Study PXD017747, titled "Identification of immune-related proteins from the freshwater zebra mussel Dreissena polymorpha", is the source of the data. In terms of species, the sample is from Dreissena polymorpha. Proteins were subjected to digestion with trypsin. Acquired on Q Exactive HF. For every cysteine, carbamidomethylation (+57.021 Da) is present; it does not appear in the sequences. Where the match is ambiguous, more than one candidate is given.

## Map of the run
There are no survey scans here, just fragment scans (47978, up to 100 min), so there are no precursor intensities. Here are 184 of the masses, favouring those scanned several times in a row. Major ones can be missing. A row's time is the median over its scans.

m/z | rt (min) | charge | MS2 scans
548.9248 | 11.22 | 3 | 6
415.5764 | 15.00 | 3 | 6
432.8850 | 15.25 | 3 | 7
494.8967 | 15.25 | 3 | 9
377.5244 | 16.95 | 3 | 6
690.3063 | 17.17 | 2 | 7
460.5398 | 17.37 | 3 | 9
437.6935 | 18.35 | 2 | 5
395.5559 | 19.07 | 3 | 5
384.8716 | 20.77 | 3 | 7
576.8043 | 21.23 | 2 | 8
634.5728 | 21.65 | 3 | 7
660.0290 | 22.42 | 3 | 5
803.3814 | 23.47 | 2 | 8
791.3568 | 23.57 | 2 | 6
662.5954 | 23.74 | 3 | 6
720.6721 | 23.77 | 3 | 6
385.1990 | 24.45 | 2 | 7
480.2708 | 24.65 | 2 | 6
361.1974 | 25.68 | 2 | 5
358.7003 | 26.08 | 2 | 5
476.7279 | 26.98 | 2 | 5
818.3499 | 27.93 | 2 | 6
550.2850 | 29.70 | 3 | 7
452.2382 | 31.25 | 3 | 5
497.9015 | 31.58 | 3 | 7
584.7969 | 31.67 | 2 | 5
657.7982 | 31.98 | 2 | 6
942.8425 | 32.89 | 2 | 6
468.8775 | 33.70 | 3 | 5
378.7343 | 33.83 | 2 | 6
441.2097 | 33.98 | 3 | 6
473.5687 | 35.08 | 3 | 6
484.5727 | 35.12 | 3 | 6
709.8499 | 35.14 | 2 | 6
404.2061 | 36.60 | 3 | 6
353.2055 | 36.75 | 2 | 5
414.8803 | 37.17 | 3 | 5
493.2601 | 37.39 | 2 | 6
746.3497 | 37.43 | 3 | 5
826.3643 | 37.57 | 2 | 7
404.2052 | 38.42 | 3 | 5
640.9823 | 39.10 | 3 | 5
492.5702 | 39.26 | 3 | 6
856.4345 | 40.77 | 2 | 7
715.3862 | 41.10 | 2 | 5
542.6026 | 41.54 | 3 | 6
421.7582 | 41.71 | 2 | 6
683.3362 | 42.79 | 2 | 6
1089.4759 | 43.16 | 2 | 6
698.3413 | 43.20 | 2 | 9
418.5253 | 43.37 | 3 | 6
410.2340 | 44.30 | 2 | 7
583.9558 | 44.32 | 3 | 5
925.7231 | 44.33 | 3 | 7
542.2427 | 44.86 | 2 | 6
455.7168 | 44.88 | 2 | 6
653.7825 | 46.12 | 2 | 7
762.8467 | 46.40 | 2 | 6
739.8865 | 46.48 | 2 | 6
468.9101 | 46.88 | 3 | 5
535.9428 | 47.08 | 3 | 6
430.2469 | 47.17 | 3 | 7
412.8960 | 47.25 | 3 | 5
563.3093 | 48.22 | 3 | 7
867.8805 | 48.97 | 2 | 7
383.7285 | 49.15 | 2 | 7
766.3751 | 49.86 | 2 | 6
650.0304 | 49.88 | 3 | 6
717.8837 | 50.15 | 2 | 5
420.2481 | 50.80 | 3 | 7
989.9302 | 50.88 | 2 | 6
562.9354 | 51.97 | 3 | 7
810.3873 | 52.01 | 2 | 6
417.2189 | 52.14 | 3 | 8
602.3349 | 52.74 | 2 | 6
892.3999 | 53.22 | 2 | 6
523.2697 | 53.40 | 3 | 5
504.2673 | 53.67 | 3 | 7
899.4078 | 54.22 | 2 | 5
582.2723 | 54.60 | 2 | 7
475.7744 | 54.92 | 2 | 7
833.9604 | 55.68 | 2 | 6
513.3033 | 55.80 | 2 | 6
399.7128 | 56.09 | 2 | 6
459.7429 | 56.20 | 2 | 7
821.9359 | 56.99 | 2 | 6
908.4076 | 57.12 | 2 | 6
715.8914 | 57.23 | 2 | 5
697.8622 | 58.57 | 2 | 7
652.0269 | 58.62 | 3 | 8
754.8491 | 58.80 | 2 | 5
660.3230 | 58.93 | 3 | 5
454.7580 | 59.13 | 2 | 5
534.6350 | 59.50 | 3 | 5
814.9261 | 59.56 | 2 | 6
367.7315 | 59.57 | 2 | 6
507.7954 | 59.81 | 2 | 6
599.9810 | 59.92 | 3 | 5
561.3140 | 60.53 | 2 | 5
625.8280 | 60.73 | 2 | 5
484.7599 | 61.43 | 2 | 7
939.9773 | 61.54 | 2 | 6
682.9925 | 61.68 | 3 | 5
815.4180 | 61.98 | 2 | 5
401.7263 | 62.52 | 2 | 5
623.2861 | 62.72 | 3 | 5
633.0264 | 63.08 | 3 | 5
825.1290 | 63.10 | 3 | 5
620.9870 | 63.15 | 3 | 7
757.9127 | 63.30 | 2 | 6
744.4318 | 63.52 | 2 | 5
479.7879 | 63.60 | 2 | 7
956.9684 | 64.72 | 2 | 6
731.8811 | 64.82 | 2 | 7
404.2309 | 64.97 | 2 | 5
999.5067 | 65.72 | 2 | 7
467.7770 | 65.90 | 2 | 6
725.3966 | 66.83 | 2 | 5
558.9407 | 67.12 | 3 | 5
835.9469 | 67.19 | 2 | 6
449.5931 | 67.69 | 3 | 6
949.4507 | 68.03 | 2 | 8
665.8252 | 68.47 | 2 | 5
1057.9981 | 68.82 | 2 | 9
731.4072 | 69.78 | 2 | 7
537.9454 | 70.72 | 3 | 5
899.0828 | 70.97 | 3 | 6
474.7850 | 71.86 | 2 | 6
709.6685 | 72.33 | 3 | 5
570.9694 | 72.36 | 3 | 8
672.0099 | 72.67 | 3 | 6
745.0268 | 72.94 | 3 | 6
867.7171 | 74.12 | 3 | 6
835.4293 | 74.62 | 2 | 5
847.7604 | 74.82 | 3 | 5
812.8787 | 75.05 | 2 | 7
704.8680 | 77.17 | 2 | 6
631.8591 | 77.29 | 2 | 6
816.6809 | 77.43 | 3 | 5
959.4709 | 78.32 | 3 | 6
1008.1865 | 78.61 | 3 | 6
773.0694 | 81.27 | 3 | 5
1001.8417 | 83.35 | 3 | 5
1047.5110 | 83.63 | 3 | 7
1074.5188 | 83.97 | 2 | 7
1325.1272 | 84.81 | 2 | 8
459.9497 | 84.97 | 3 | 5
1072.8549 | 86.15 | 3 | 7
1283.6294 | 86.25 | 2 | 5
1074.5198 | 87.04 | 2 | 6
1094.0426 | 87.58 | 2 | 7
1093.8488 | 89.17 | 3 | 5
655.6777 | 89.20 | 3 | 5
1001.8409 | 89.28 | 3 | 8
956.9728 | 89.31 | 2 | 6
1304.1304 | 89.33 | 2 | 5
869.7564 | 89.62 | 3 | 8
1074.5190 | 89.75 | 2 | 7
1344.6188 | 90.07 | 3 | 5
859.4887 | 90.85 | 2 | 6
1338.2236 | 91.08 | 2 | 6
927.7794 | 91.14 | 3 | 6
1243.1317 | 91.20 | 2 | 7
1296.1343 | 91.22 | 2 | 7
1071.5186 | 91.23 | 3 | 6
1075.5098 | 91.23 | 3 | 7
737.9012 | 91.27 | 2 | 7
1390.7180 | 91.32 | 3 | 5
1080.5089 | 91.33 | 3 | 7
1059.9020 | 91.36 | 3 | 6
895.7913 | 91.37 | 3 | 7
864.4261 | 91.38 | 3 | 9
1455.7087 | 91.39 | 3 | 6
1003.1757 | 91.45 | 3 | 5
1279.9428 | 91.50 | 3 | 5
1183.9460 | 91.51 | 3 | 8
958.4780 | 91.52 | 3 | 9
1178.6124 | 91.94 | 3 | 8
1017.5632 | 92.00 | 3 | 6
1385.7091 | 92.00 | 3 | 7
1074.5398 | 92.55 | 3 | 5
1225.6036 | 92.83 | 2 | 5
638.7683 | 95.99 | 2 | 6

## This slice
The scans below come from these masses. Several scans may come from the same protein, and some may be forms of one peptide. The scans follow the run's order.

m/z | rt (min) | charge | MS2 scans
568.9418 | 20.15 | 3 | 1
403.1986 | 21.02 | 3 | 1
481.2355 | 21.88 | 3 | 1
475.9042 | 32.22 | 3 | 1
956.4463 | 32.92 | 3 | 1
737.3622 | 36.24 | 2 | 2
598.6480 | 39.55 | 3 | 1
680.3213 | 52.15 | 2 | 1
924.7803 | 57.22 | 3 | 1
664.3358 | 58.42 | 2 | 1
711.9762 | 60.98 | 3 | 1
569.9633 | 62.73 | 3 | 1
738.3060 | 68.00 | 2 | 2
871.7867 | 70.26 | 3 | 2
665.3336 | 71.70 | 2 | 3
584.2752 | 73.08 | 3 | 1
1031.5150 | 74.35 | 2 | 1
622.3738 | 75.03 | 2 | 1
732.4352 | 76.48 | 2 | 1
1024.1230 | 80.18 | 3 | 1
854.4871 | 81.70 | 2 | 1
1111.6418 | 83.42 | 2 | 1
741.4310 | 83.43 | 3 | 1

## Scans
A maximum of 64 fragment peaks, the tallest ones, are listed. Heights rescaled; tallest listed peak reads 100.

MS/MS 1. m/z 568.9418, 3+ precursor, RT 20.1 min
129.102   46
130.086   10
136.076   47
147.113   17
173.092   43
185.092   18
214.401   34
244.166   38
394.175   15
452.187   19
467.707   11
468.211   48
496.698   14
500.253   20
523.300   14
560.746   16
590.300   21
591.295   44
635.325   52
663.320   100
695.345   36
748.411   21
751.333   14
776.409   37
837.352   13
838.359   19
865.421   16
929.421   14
Ions assigned: 147.113 (y1), 244.166 (y2), 523.300 (y5), 695.345 (y7), 929.421 (y9), 500.253 (b5), 663.320 (b6), 776.409 (b7), 129.102 (y1-H2O), 130.086 (y1-NH3), 865.421 (y9-CH4SO), 635.325 (a6), 748.411 (a7), 136.076 (immonium Y)
Leading candidate: SRAQGYISM[Oxidation]GDAAHPK
Reliability: probable, 90%
Alternative assignments: -
Source protein: Uncharacterized protein (DPMN_121836, A0A9D4GNJ1)

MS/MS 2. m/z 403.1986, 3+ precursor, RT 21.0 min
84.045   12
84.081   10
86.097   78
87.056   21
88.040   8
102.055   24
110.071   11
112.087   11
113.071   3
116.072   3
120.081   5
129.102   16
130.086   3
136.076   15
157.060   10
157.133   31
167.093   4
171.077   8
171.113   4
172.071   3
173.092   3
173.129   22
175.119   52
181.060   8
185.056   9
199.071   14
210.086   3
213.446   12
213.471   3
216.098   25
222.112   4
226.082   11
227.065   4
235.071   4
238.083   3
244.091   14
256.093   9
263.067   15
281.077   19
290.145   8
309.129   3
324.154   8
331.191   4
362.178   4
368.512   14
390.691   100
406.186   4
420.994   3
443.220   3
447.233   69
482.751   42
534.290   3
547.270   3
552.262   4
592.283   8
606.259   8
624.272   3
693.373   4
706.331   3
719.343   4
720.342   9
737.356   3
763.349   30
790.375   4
Ions assigned: 175.119 (y1), 290.145 (y2), 362.178 (y5++), 390.691 (y6++), 447.233 (y7++), 482.751 (y8++), 547.270 (y9++), 244.091 (b2), 592.283 (y4-NH3), 706.331 (y5-NH3), 763.349 (y6-NH3), 226.082 (b2-H2O), 227.065 (b2-NH3), 87.056 (a1), 216.098 (a2), 171.113 (int(IG)), 172.071 (int(GN)), 84.045 (immonium E-H2O), 86.097 (immonium L/I), 88.040 (immonium D), 102.055 (immonium E), 112.087 (immonium R-NH3), 136.076 (immonium Y)
Leading candidate: NEAIGNYRDR
Reliability: secure, 99%
Alternative assignments: -
Source protein: Uncharacterized protein (DPMN_160272, A0A9D4EQW4)

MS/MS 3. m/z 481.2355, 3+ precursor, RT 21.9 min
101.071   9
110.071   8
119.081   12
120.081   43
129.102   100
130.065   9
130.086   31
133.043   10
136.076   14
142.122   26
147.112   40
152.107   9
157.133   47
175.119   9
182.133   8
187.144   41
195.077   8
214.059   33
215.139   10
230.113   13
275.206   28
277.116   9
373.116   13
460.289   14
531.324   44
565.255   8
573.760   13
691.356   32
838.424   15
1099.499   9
Ions assigned: 147.112 (y1), 275.206 (y2), 460.289 (y4), 531.324 (y5), 691.356 (y6), 838.424 (y7), 1099.499 (y9), 215.139 (b2), 129.102 (y1-H2O), 130.086 (y1-NH3), 187.144 (a2), 230.113 (int(TQ)), 101.071 (immonium Q), 120.081 (immonium F), 133.043 (immonium C(cam))
Leading candidate: LTQNM[Oxidation]FCAGQKK
Reliability: secure, 99%
Alternative assignments: -
Source protein: Uncharacterized protein (DPMN_121836, A0A9D4GNJ1)

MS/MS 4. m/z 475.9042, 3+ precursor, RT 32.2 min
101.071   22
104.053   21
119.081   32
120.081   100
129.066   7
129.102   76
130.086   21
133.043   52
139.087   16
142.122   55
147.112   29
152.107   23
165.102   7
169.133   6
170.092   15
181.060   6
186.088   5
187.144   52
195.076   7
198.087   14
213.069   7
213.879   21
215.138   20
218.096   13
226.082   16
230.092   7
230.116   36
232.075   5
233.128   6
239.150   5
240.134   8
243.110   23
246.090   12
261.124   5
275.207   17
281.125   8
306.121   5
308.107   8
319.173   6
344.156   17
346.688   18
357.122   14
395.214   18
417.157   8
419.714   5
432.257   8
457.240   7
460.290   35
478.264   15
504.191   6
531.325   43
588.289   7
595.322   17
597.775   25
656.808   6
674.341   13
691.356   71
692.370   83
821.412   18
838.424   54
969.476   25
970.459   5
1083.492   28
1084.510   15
Relative to scan 3, the neutral mass is about 15.99 Da lighter. The peaks in common include that scan's b2, y1, y2, y4, y5, y6 and y7. Shifted by that mass: scan 3's y9 to 1083.492.
Ions assigned: 147.112 (y1), 275.207 (y2), 460.290 (y4), 531.325 (y5), 691.356 (y6), 838.424 (y7), 419.714 (y7++), 969.476 (y8), 1083.492 (y9), 656.808 (y11++), 215.138 (b2), 457.240 (b4), 588.289 (b5), 129.102 (y1-H2O), 130.086 (y1-NH3), 674.341 (y6-NH3), 597.775 (y10-NH3++), 187.144 (a2), 129.066 (int(AG)), 186.088 (int(GQ)), 218.096 (int(NM-CO)), 232.075 (int(CA)), 243.110 (int(QN)), 246.090 (int(NM)), 308.107 (int(FC)), 344.156 (int(TQN)), 417.157 (int(CAGQ)), 101.071 (immonium Q), 104.053 (immonium M), 120.081 (immonium F), 133.043 (immonium C(cam))
Leading candidate: LTQNMFCAGQKK
Reliability: secure, 99%
Alternative assignments: -
Source protein: Uncharacterized protein (DPMN_121836, A0A9D4GNJ1)

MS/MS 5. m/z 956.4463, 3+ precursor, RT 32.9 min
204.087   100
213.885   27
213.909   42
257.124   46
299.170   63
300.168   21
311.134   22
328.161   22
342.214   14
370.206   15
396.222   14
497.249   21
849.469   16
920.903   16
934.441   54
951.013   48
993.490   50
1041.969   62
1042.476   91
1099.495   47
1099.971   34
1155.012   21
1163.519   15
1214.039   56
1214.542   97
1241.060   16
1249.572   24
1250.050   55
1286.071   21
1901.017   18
Ions assigned: 993.490 (y8), 497.249 (y8++), 1041.969 (y18++), 1099.495 (y19++), 1163.519 (y20++), 1214.039 (y21++), 1249.572 (y22++), 299.170 (b3), 370.206 (b4), 1155.012 (y20-NH3++), 1241.060 (y22-NH3++), 342.214 (a4), 257.124 (int(ANA)), 328.161 (int(ANAA)), 1042.476 (y18++ iso1), 1214.542 (y21++ iso1)
Leading candidate: IANAATQDSGVYTCVAHDTKGCESRR
Reliability: probable, 90%
Alternative assignments: -
Source protein: Uncharacterized protein (DPMN_121836, A0A9D4GNJ1)

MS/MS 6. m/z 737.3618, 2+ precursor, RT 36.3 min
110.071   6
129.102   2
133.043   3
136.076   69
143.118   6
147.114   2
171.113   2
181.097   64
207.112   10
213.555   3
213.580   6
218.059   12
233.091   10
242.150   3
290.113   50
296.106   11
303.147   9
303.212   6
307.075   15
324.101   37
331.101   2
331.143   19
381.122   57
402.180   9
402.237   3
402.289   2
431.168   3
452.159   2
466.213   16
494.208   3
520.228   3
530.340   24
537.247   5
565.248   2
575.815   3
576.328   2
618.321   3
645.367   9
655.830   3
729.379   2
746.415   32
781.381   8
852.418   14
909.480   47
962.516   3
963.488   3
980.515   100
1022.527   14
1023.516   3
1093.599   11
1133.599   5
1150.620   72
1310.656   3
Ions assigned: 147.114 (y1), 303.212 (y2), 530.340 (y4), 645.367 (y5), 746.415 (y6), 909.480 (y7), 980.515 (y8), 1093.599 (y9), 1150.620 (y10), 575.815 (y10++), 1310.656 (y11), 655.830 (y11++), 324.101 (b2), 381.122 (b3), 494.208 (b4), 565.248 (b5), 129.102 (y1-H2O), 963.488 (y8-NH3), 1133.599 (y10-NH3), 296.106 (a2), 466.213 (a4), 537.247 (a5), 143.118 (int(GI-CO)), 171.113 (int(GI)), 218.059 (int(CG)), 242.150 (int(GIA)), 331.143 (int(CGI)), 402.180 (int(CGIA)), 133.043 (immonium C(cam)), 136.076 (immonium Y)
Leading candidate: YCGIAYTDQVRK
Reliability: secure, 99%
Alternative assignments: -
Source protein: Uncharacterized protein (DPMN_121836, A0A9D4GNJ1)

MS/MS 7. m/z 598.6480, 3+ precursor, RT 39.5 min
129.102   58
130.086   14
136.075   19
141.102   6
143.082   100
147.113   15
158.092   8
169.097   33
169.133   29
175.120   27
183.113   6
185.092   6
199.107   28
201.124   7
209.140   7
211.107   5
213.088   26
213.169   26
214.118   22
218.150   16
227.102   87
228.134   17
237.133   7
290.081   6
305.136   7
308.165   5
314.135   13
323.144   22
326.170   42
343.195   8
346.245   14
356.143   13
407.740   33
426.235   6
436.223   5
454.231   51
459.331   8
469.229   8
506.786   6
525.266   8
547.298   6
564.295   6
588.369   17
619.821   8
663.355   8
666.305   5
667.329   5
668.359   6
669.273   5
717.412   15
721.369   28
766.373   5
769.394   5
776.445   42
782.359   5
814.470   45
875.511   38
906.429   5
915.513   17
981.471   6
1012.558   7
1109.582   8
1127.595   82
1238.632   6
Ions assigned: 147.113 (y1), 218.150 (y2), 346.245 (y3), 459.331 (y4), 588.369 (y5), 717.412 (y6), 814.470 (y7), 407.740 (y7++), 915.513 (y8), 1127.595 (y10), 564.295 (y10++), 143.082 (b2), 214.118 (b3), 667.329 (b7), 129.102 (y1-H2O), 130.086 (y1-NH3), 201.124 (y2-NH3), 1109.582 (y10-H2O), 1238.632 (y11-NH3), 619.821 (y11-NH3++), 314.135 (int(PDT)), 326.170 (int(PEV)), 356.143 (int(PEE)), 454.231 (int(PEVQ)), 469.229 (int(PEEL)), 666.305 (int(PEVQPD)), 668.359 (int(PEELKA)), 669.273 (int(PDTPEE))
Leading candidate: AAAPEVQPDTPEELKAK
Reliability: secure, 99%
Alternative assignments: -
Source protein: maleylacetoacetate isomerase (DPMN_095973, A0A9D4L8X0)

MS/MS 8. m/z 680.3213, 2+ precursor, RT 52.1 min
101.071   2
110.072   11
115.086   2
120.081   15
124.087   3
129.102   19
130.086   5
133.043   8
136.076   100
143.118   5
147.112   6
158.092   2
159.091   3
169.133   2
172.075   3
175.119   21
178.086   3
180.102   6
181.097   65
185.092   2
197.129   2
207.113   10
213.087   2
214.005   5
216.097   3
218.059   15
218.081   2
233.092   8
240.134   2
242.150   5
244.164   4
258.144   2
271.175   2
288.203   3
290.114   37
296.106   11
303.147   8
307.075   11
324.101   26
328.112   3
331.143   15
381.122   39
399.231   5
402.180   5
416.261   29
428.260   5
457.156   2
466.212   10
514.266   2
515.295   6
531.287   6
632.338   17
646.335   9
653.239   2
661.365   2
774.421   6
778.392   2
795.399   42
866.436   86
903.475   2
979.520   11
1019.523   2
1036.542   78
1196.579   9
Ions assigned: -
Leading candidate: no confident match

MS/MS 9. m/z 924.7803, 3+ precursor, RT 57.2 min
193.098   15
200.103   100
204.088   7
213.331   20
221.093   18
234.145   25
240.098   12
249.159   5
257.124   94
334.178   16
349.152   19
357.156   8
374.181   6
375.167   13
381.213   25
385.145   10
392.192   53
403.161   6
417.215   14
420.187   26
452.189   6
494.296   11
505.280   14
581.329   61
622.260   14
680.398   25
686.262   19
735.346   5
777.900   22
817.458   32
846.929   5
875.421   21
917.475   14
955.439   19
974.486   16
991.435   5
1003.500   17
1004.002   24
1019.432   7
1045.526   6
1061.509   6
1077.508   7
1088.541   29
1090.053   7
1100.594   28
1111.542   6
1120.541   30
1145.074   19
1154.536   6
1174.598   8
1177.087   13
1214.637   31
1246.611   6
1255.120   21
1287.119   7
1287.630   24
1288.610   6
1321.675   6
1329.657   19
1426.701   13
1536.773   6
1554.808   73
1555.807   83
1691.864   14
Ions assigned: 234.145 (y2), 381.213 (y3), 494.296 (y4), 581.329 (y5), 680.398 (y6), 817.458 (y7), 1100.594 (y9), 1214.637 (y10), 1329.657 (y11), 1554.808 (y13), 777.900 (y13++), 1691.864 (y14), 917.475 (y16++), 1003.500 (y18++), 1120.541 (y20++), 1177.087 (y21++), 1287.119 (y23++), 200.103 (b2), 257.124 (b3), 420.187 (b4), 1111.542 (y20-H2O++), 1145.074 (y21-CH4SO++), 1255.120 (y23-CH4SO++), 240.098 (b3-NH3), 403.161 (b4-NH3), 392.192 (a4), 193.098 (int(GY-CO)), 221.093 (int(GY)), 334.178 (int(GYI)), 349.152 (int(QGY)), 1004.002 (y18++ iso1), 1555.807 (y13 iso1)
Leading candidate: AQGYISM[Oxidation]GDAAHPKDNPWHVSLFSK
Reliability: secure, 99%
Alternative assignments: -
Source protein: Uncharacterized protein (DPMN_121836, A0A9D4GNJ1)

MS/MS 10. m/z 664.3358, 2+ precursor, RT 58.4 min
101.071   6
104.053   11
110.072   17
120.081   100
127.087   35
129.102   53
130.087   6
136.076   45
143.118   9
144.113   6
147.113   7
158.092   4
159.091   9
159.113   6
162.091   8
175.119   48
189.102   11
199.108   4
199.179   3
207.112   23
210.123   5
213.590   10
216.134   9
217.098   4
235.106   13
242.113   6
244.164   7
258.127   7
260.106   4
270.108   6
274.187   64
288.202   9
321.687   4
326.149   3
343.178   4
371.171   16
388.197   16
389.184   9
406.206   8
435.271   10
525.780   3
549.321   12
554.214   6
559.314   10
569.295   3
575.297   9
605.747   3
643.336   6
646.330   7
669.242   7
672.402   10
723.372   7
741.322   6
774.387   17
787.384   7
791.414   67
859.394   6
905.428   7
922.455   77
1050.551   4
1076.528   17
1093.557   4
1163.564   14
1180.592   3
Ions assigned: 175.119 (y1), 288.202 (y2), 435.271 (y3), 791.414 (y6), 922.455 (y7), 1093.557 (y8), 1180.592 (y9), 235.106 (b2), 406.206 (b3), 158.092 (y1-NH3), 646.330 (y5-NH3), 774.387 (y6-NH3), 905.428 (y7-NH3), 1076.528 (y8-NH3), 1163.564 (y9-NH3), 217.098 (b2-H2O), 388.197 (b3-H2O), 389.184 (b3-NH3), 207.112 (a2), 260.106 (int(MQ)), 101.071 (immonium Q), 104.053 (immonium M), 120.081 (immonium F)
Leading candidate: FSK[Carbamyl]MQNNFLR
Reliability: probable, 90%
Alternative assignments: -
Source protein: Uncharacterized protein (DPMN_121836, A0A9D4GNJ1)

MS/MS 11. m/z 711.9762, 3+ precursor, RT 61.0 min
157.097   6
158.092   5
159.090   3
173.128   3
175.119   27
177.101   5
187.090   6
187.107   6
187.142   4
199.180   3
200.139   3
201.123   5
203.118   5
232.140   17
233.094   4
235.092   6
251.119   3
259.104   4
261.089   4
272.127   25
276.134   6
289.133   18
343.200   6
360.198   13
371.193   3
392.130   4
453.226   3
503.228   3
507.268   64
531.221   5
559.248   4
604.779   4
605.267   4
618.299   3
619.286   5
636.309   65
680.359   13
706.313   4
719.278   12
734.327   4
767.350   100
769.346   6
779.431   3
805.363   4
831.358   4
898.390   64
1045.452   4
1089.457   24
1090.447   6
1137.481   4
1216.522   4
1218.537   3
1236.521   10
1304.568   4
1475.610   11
Ions assigned: 175.119 (y1), 232.140 (y2), 360.198 (y3), 507.268 (y4), 636.309 (y5), 767.350 (y6), 898.390 (y7), 1045.452 (y8), 1216.522 (y11), 1475.610 (y14), 157.097 (b2), 272.127 (b3), 371.193 (b4), 531.221 (b5), 831.358 (b8), 1089.457 (b12), 1236.521 (b13), 158.092 (y1-NH3), 618.299 (y5-H2O), 619.286 (y5-NH3), 343.200 (a4), 503.228 (a5), 233.094 (int(ME-CO)), 259.104 (int(SGGG)), 261.089 (int(ME)), 276.134 (int(FQ)), 289.133 (int(CK)), 392.130 (int(MME))
Leading candidate: VGDVCKGDSGGGFMMEFQGR
Reliability: secure, 99%
Alternative assignments: -
Source protein: Uncharacterized protein (DPMN_121836, A0A9D4GNJ1)

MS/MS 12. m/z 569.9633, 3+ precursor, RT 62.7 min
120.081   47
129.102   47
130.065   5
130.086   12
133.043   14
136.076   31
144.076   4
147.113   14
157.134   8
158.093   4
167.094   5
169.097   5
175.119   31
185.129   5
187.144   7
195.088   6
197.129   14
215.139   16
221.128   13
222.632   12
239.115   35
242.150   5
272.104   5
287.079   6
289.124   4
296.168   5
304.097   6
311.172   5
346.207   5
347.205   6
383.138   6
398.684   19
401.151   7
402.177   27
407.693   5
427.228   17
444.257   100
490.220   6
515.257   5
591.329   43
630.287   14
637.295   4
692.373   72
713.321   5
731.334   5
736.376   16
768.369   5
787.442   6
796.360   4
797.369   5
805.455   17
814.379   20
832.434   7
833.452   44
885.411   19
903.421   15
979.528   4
Ions assigned: 175.119 (y1), 347.205 (y3), 444.257 (y4), 222.632 (y4++), 591.329 (y5), 296.168 (y5++), 692.373 (y6), 805.455 (y7), 239.115 (b2), 402.177 (b3), 515.257 (b4), 630.287 (b5), 731.334 (b6), 903.421 (b8), 158.093 (y1-NH3), 427.228 (y4-NH3), 787.442 (y7-H2O), 713.321 (b6-H2O), 814.379 (b7-H2O), 407.693 (b7-H2O++), 885.411 (b8-H2O), 157.134 (int(AL-CO)), 169.097 (int(PA)), 185.129 (int(AL)), 187.144 (int(LT-CO)), 197.129 (int(LT-H2O)), 215.139 (int(LT)), 120.081 (immonium F), 136.076 (immonium Y)
Leading candidate: THYLDTTALTFPATR
Reliability: secure, 99%
Alternative assignments: -
Source protein: Adapter molecule Crk (DPMN_008509, A0A9D4MV96)

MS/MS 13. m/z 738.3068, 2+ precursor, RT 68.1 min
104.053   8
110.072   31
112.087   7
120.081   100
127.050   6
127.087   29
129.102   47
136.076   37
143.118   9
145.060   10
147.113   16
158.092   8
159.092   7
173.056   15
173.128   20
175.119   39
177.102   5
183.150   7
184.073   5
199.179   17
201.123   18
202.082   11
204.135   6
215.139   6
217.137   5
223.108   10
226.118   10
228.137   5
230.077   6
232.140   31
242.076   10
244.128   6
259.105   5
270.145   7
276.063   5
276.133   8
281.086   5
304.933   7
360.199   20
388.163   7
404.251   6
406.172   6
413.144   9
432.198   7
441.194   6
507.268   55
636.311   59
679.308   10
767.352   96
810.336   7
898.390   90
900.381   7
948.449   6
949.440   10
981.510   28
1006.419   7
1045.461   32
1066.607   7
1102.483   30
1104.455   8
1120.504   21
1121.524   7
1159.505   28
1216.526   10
Relative to scan 11, this peptide measures about 658.31 Da lighter. Recurring here: that scan's y2, y3, y4, y5, y6, y7, y8 and y11. Moved by the same mass: scan 11's b8 to 173.056 (b2 here).
Ions assigned: 175.119 (y1), 232.140 (y2), 360.199 (y3), 507.268 (y4), 636.311 (y5), 767.352 (y6), 898.390 (y7), 1045.461 (y8), 1102.483 (y9), 1159.505 (y10), 1216.526 (y11), 173.056 (b2), 158.092 (y1-NH3), 242.076 (b3-H2O), 413.144 (b6-H2O), 145.060 (a2), 184.073 (int(SGG-H2O)), 202.082 (int(SGG)), 259.105 (int(SGGG)), 276.133 (int(FQ)), 104.053 (immonium M), 112.087 (immonium R-NH3), 120.081 (immonium F)
Leading candidate: GDSGGGFMMEFQGR
Reliability: secure, 99%
Alternative assignments: -
Source protein: Uncharacterized protein (DPMN_121836, A0A9D4GNJ1)

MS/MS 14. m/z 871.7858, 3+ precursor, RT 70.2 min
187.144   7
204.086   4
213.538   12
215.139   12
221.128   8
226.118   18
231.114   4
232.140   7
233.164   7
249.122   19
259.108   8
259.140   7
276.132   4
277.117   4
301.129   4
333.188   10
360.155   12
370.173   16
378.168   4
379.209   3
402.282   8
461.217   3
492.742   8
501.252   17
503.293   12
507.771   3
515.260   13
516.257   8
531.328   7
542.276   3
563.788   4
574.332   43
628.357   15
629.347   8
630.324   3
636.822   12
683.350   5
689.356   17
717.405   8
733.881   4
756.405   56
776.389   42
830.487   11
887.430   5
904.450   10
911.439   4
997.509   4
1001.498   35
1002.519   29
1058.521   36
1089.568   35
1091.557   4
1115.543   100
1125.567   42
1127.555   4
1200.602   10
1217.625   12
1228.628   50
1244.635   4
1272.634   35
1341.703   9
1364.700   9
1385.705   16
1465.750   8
Ions assigned: 232.140 (y2), 333.188 (y3), 503.293 (y5), 574.332 (y6), 689.356 (y7), 776.389 (y8), 904.450 (y9), 1001.498 (y10), 501.252 (y10++), 1058.521 (y11), 1115.543 (y12), 1228.628 (y13), 1341.703 (y14), 215.139 (b2), 515.260 (b4), 756.405 (b6), 997.509 (b9), 1125.567 (b10), 1272.634 (b11), 636.822 (b11++), 492.742 (y10-NH3++), 187.144 (a2), 1244.635 (a11), 226.118 (int(QP)), 276.132 (int(QF)), 301.129 (int(YH)), 370.173 (int(QPSG)), 379.209 (int(HLQ)), 630.324 (int(PSGQFI))
Leading candidate: TIYHLQPSGQFIIGGPQSDAGLTGR
Reliability: secure, 99%
Alternative assignments: -
Source protein: S-adenosylmethionine synthase (DPMN_024154, A0A9D4RC16)

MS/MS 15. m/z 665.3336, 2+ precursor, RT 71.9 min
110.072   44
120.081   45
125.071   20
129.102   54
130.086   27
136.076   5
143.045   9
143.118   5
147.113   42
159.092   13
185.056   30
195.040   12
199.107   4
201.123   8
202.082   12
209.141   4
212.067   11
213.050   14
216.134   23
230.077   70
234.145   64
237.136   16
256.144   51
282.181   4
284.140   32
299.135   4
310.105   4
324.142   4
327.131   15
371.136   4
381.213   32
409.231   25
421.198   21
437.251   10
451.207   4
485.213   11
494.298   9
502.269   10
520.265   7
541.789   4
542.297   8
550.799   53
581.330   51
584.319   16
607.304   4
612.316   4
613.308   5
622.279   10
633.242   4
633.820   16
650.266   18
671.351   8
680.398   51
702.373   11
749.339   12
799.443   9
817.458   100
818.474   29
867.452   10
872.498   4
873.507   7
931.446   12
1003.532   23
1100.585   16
Against scan 9, this peptide measures about 1442.67 Da lighter. The peaks in common include that scan's y2, y3, y4, y5, y6, y7 and y9.
Ions assigned: 147.113 (y1), 234.145 (y2), 381.213 (y3), 494.298 (y4), 581.330 (y5), 680.398 (y6), 817.458 (y7), 409.231 (y7++), 1003.532 (y8), 502.269 (y8++), 1100.585 (y9), 550.799 (y9++), 230.077 (b2), 327.131 (b3), 650.266 (b5), 749.339 (b6), 129.102 (y1-H2O), 130.086 (y1-NH3), 216.134 (y2-H2O), 799.443 (y7-H2O), 541.789 (y9-H2O++), 212.067 (b2-H2O), 213.050 (b2-NH3), 310.105 (b3-NH3), 633.242 (b5-NH3), 931.446 (b8-H2O), 202.082 (a2), 299.135 (a3), 201.123 (int(SL)), 209.141 (int(HV-CO)), 237.136 (int(HV)), 256.144 (int(PW-CO)), 284.140 (int(PW)), 421.198 (int(PWH)), 437.251 (int(HVSL)), 520.265 (int(PWHV)), 110.072 (immonium H), 120.081 (immonium F), 159.092 (immonium W)
Leading candidate: DNPWHVSLFSK
Reliability: secure, 99%
Alternative assignments: -
Source protein: Uncharacterized protein (DPMN_121836, A0A9D4GNJ1)

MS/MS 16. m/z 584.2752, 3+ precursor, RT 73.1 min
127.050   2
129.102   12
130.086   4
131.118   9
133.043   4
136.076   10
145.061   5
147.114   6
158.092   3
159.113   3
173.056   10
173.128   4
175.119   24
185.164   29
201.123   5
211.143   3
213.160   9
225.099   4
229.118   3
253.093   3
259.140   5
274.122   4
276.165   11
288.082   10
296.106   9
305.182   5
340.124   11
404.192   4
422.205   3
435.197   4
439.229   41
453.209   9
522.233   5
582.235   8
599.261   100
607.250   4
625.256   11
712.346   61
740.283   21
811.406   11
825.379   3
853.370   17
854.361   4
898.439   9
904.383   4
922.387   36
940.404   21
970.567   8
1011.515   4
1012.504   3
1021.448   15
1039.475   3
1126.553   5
Ions assigned: 175.119 (y1), 276.165 (y2), 439.229 (y3), 599.261 (y4), 712.346 (y5), 811.406 (y6), 898.439 (y7), 1011.515 (y8), 1126.553 (y9), 173.056 (b2), 288.082 (b3), 625.256 (b6), 740.283 (b7), 853.370 (b8), 940.404 (b9), 1039.475 (b10), 158.092 (y1-NH3), 259.140 (y2-NH3), 422.205 (y3-NH3), 582.235 (y4-NH3), 607.250 (b6-H2O), 922.387 (b9-H2O), 1021.448 (b10-H2O), 145.061 (a2), 173.128 (int(LS-CO)), 185.164 (int(VL-CO)), 201.123 (int(LS)), 213.160 (int(VL)), 225.099 (int(SH)), 229.118 (int(DL)), 253.093 (int(HD)), 274.122 (int(LC)), 340.124 (int(SHD)), 453.209 (int(DLSH)), 133.043 (immonium C(cam)), 136.076 (immonium Y)
Leading candidate: DGDLSHDLSVLCYTR
Reliability: secure, 99%
Alternative assignments: -
Source protein: Calx-beta domain-containing protein (DPMN_106530, A0A9D4K552)

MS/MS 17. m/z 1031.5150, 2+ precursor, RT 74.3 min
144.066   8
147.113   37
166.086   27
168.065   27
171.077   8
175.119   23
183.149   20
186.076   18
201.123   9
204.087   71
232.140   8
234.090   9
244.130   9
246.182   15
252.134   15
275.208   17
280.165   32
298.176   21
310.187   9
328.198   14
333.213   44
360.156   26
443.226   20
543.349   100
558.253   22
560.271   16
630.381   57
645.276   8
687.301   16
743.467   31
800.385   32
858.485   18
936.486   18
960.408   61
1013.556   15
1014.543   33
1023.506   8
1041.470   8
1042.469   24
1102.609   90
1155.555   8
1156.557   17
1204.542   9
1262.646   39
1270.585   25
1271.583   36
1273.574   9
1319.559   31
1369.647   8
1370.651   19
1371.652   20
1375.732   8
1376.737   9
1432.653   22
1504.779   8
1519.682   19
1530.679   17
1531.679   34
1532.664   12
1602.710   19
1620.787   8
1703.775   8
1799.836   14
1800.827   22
Ions assigned: 147.113 (y1), 246.182 (y2), 333.213 (y3), 543.349 (y5), 630.381 (y6), 743.467 (y7), 858.485 (y8), 1102.609 (y10), 1262.646 (y11), 1375.732 (y12), 1504.779 (y13), 328.198 (b3), 443.226 (b4), 558.253 (b5), 687.301 (b6), 800.385 (b7), 960.408 (b8), 1204.542 (b10), 1319.559 (b11), 1432.653 (b12), 1519.682 (b13), 310.187 (b3-H2O), 1799.836 (b16-NH3), 201.123 (int(IS)), 280.165 (int(ISP-H2O)), 298.176 (int(ISP)), 360.156 (int(PFD)), 560.271 (int(PFDIS)), 1376.737 (y12 iso1), 1800.827 (b16-NH3 iso1)
Leading candidate: KAQDDELCPFDISPISVK
Reliability: favoured, 75%
Alternative assignments: -

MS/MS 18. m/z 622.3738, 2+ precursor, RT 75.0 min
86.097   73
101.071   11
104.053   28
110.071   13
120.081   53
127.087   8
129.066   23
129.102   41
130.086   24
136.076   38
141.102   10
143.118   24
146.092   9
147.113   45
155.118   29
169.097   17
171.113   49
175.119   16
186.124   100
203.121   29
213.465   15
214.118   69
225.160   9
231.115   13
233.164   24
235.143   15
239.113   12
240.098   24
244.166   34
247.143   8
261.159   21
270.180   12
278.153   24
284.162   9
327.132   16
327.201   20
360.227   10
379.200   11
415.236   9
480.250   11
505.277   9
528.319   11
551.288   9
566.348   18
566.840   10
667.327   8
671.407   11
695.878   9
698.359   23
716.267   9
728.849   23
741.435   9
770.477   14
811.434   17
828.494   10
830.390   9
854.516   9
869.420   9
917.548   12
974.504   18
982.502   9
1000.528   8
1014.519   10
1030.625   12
Ions assigned: 147.113 (y1), 244.166 (y2), 671.407 (y6), 770.477 (y7), 917.548 (y8), 1030.625 (y9), 214.118 (b2), 327.201 (b3), 129.102 (y1-H2O), 130.086 (y1-NH3), 186.124 (a2), 284.162 (int(SVP)), 360.227 (int(VIF)), 86.097 (immonium L/I), 101.071 (immonium Q), 120.081 (immonium F)
Leading candidate: NVIFVLQSVPK
Reliability: secure, 99%
Alternative assignments: -
Source protein: a variant or close relative of Calx-beta domain-containing protein (DPMN_106530, A0A9D4K552)
Apparently also in the isolation window: VMALYDYLEK (2+), giving 231.115 (b2), 415.236 (b4), 667.327 (y5), 830.390 (y6), 1014.519 (y8)

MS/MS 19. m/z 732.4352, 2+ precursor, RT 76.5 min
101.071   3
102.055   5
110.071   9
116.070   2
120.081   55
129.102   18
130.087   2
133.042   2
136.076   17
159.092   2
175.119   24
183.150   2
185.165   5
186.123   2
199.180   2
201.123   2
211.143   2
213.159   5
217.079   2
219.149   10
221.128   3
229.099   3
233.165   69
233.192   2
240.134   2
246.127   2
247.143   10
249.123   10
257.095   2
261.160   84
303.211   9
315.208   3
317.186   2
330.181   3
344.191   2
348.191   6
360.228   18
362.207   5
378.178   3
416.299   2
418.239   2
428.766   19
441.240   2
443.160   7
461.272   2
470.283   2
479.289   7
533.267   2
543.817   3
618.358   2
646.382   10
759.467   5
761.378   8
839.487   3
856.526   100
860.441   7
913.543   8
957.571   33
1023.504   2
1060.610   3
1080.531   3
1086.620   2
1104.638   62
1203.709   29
Ions assigned: 175.119 (y1), 303.211 (y2), 416.299 (y3), 646.382 (y5), 759.467 (y6), 856.526 (y7), 428.766 (y7++), 957.571 (y8), 479.289 (y8++), 1104.638 (y9), 1203.709 (y10), 261.160 (b2), 360.228 (b3), 470.283 (y8-H2O++), 1086.620 (y9-H2O), 543.817 (y9-H2O++), 233.165 (a2), 183.150 (int(PL-CO)), 185.165 (int(LV-CO)), 211.143 (int(PL)), 213.159 (int(LV)), 219.149 (int(VF-CO)), 221.128 (int(FT-CO)), 247.143 (int(VF)), 249.123 (int(FT)), 330.181 (int(VFT-H2O)), 348.191 (int(VFT)), 461.272 (int(LVFT)), 102.055 (immonium E), 120.081 (immonium F)
Leading candidate: FLVFTPLTELKR
Reliability: secure, 99%
Alternative assignments: -
Source protein: ATP-dependent 6-phosphofructokinase (DPMN_022614, A0A9D4NMT4)

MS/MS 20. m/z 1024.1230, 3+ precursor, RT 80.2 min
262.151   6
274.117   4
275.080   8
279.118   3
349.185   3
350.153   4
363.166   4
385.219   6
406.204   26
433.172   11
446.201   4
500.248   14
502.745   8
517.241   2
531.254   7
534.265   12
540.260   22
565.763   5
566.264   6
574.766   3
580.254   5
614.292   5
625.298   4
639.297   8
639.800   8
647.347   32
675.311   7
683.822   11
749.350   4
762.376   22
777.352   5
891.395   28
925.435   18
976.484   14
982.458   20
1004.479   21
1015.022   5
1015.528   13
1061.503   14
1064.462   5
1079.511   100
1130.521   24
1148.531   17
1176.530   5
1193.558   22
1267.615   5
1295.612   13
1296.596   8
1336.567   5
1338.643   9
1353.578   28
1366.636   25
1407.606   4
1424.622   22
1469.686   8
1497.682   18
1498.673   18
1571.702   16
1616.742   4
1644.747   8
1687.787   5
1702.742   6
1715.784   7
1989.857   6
Ions assigned: -
Leading candidate: unassigned

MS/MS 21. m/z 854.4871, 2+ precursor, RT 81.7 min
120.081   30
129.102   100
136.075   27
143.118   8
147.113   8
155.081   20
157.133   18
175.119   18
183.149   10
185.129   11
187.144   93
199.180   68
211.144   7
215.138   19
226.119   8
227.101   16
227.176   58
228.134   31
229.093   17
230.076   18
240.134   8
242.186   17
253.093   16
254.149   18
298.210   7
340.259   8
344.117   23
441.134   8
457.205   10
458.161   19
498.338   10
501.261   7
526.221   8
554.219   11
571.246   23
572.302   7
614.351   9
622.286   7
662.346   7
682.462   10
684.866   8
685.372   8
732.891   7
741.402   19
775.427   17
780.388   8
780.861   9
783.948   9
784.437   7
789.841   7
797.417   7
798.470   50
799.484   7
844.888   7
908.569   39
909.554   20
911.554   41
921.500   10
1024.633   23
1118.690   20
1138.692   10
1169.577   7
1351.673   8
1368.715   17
Ions assigned: -
Leading candidate: unknown

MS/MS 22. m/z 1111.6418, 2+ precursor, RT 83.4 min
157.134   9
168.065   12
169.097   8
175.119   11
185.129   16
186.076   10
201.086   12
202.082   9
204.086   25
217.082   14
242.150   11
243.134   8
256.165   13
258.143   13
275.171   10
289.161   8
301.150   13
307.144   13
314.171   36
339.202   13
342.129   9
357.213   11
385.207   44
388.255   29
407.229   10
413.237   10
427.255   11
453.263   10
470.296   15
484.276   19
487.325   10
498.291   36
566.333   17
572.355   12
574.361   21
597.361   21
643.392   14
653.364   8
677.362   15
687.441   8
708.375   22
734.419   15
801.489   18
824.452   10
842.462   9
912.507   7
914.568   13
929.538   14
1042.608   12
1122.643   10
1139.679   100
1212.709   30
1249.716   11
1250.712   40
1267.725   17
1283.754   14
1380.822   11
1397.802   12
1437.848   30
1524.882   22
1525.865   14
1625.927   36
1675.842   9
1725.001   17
Ions assigned: 275.171 (y2), 388.255 (y3), 487.325 (y4), 574.361 (y5), 687.441 (y6), 801.489 (y7), 929.538 (y8), 1139.679 (y10), 1267.725 (y11), 1380.822 (y12), 1437.848 (y13), 1524.882 (y14), 1625.927 (y15), 1725.001 (y16), 185.129 (b2), 256.165 (b3), 385.207 (b4), 498.291 (b5), 597.361 (b6), 842.462 (b9), 258.143 (y2-NH3), 470.296 (y4-NH3), 912.507 (y8-NH3), 1122.643 (y10-NH3), 1249.716 (y11-H2O), 1250.712 (y11-NH3), 824.452 (b9-H2O), 157.134 (a2), 357.213 (a4), 201.086 (int(AE)), 242.150 (int(IQ)), 243.134 (int(EL)), 314.171 (int(LAE)), 339.202 (int(IQP)), 413.237 (int(AELV)), 427.255 (int(LAEL)), 566.333 (int(PIQNL)), 653.364 (int(PIQNLS))
Leading candidate: ALAELVTSGIQPIQNLSVLQK
Reliability: secure, 99%
Alternative assignments: -
Source protein: maleylacetoacetate isomerase (DPMN_095973, A0A9D4L8X0)
Apparently also in the isolation window: SEVACDYNAGLQSALAGLINR (2+), giving 175.119 (y1), 217.082 (b2), 289.161 (y2), 572.355 (y5), 643.392 (y6), 1042.608 (y10), 1212.709 (y12)

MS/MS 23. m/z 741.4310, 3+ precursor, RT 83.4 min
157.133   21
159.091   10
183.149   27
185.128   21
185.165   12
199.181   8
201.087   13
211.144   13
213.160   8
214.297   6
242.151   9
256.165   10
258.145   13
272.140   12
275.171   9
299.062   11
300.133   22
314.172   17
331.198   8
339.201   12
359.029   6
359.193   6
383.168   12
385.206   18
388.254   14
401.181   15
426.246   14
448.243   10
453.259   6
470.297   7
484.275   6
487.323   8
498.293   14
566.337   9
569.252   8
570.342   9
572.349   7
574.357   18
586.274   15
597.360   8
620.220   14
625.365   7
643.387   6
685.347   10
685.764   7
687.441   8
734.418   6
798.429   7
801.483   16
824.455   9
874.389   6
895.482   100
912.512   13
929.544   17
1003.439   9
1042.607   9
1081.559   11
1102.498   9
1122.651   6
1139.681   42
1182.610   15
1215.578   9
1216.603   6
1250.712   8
The same neutral mass as scan 22, in a different charge state and at about the same time. Recurring here: scan 22's y2, y3, y4, y5, y6, y7, y8 and y10.
Ions assigned: 275.171 (y2), 388.254 (y3), 487.323 (y4), 574.357 (y5), 687.441 (y6), 801.483 (y7), 929.544 (y8), 1139.681 (y10), 570.342 (y10++), 185.128 (b2), 256.165 (b3), 385.206 (b4), 498.293 (b5), 597.360 (b6), 258.145 (y2-NH3), 470.297 (y4-NH3), 912.512 (y8-NH3), 1122.651 (y10-NH3), 1250.712 (y11-NH3), 625.365 (y11-H2O++), 824.455 (b9-H2O), 157.133 (a2), 314.172 (int(LAE)), 339.201 (int(IQP)), 359.193 (int(TSGI))
Leading candidate: ALAELVTSGIQPIQNLSVLQK
Reliability: secure, 99%
Alternative assignments: -
Source protein: maleylacetoacetate isomerase (DPMN_095973, A0A9D4L8X0)

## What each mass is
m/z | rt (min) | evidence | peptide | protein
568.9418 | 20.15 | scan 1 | SRAQGYISM[Oxidation]GDAAHPK | Uncharacterized protein (A0A9D4GNJ1)
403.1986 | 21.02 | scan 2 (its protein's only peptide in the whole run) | NEAIGNYRDR | Uncharacterized protein (A0A9D4EQW4) (rests on one peptide)
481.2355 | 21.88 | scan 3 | LTQNM[Oxidation]FCAGQKK | Uncharacterized protein (A0A9D4GNJ1)
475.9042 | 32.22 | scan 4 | LTQNMFCAGQKK | Uncharacterized protein (A0A9D4GNJ1)
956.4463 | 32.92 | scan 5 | IANAATQDSGVYTCVAHDTKGCESRR | Uncharacterized protein (A0A9D4GNJ1)
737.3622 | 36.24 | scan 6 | YCGIAYTDQVRK | Uncharacterized protein (A0A9D4GNJ1)
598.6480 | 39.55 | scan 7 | AAAPEVQPDTPEELKAK | maleylacetoacetate isomerase (A0A9D4L8X0)
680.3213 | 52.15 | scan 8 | unassigned | -
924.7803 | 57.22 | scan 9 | AQGYISM[Oxidation]GDAAHPKDNPWHVSLFSK | Uncharacterized protein (A0A9D4GNJ1)
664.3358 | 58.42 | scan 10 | FSK[Carbamyl]MQNNFLR | Uncharacterized protein (A0A9D4GNJ1)
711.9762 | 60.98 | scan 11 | VGDVCKGDSGGGFMMEFQGR | Uncharacterized protein (A0A9D4GNJ1)
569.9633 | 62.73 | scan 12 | THYLDTTALTFPATR | Adapter molecule Crk (A0A9D4MV96)
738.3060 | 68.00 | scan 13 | GDSGGGFMMEFQGR | Uncharacterized protein (A0A9D4GNJ1)
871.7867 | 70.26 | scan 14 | TIYHLQPSGQFIIGGPQSDAGLTGR | S-adenosylmethionine synthase (A0A9D4RC16)
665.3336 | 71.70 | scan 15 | DNPWHVSLFSK | Uncharacterized protein (A0A9D4GNJ1)
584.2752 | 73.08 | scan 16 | DGDLSHDLSVLCYTR | Calx-beta domain-containing protein (A0A9D4K552)
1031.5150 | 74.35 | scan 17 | KAQDDELCPFDISPISVK (uncertain) | -
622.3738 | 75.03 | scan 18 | NVIFVLQSVPK | a variant or close relative of Calx-beta domain-containing protein (A0A9D4K552)
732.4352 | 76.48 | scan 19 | FLVFTPLTELKR | ATP-dependent 6-phosphofructokinase (A0A9D4NMT4)
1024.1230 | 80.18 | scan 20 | unassigned | -
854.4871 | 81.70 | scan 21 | unassigned | -
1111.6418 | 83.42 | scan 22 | ALAELVTSGIQPIQNLSVLQK | maleylacetoacetate isomerase (A0A9D4L8X0)
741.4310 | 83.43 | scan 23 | ALAELVTSGIQPIQNLSVLQK | maleylacetoacetate isomerase (A0A9D4L8X0)

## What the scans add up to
- Scans 1, 3, 4, 5, 6, 9, 10, 11, 13 and 15: 9 peptides of Uncharacterized protein (DPMN_121836, A0A9D4GNJ1). These scans cover residues 113-148, 163-201, 357-368 and 371-390 of its 442 residues.
- Scans 7, 22 and 23: 2 peptides of maleylacetoacetate isomerase (DPMN_095973, A0A9D4L8X0). These scans cover residues 100-120 and 202-218 of its 218 residues.
- Scans 16 and 18: 2 peptides of Calx-beta domain-containing protein (DPMN_106530, A0A9D4K552) or of its close relatives.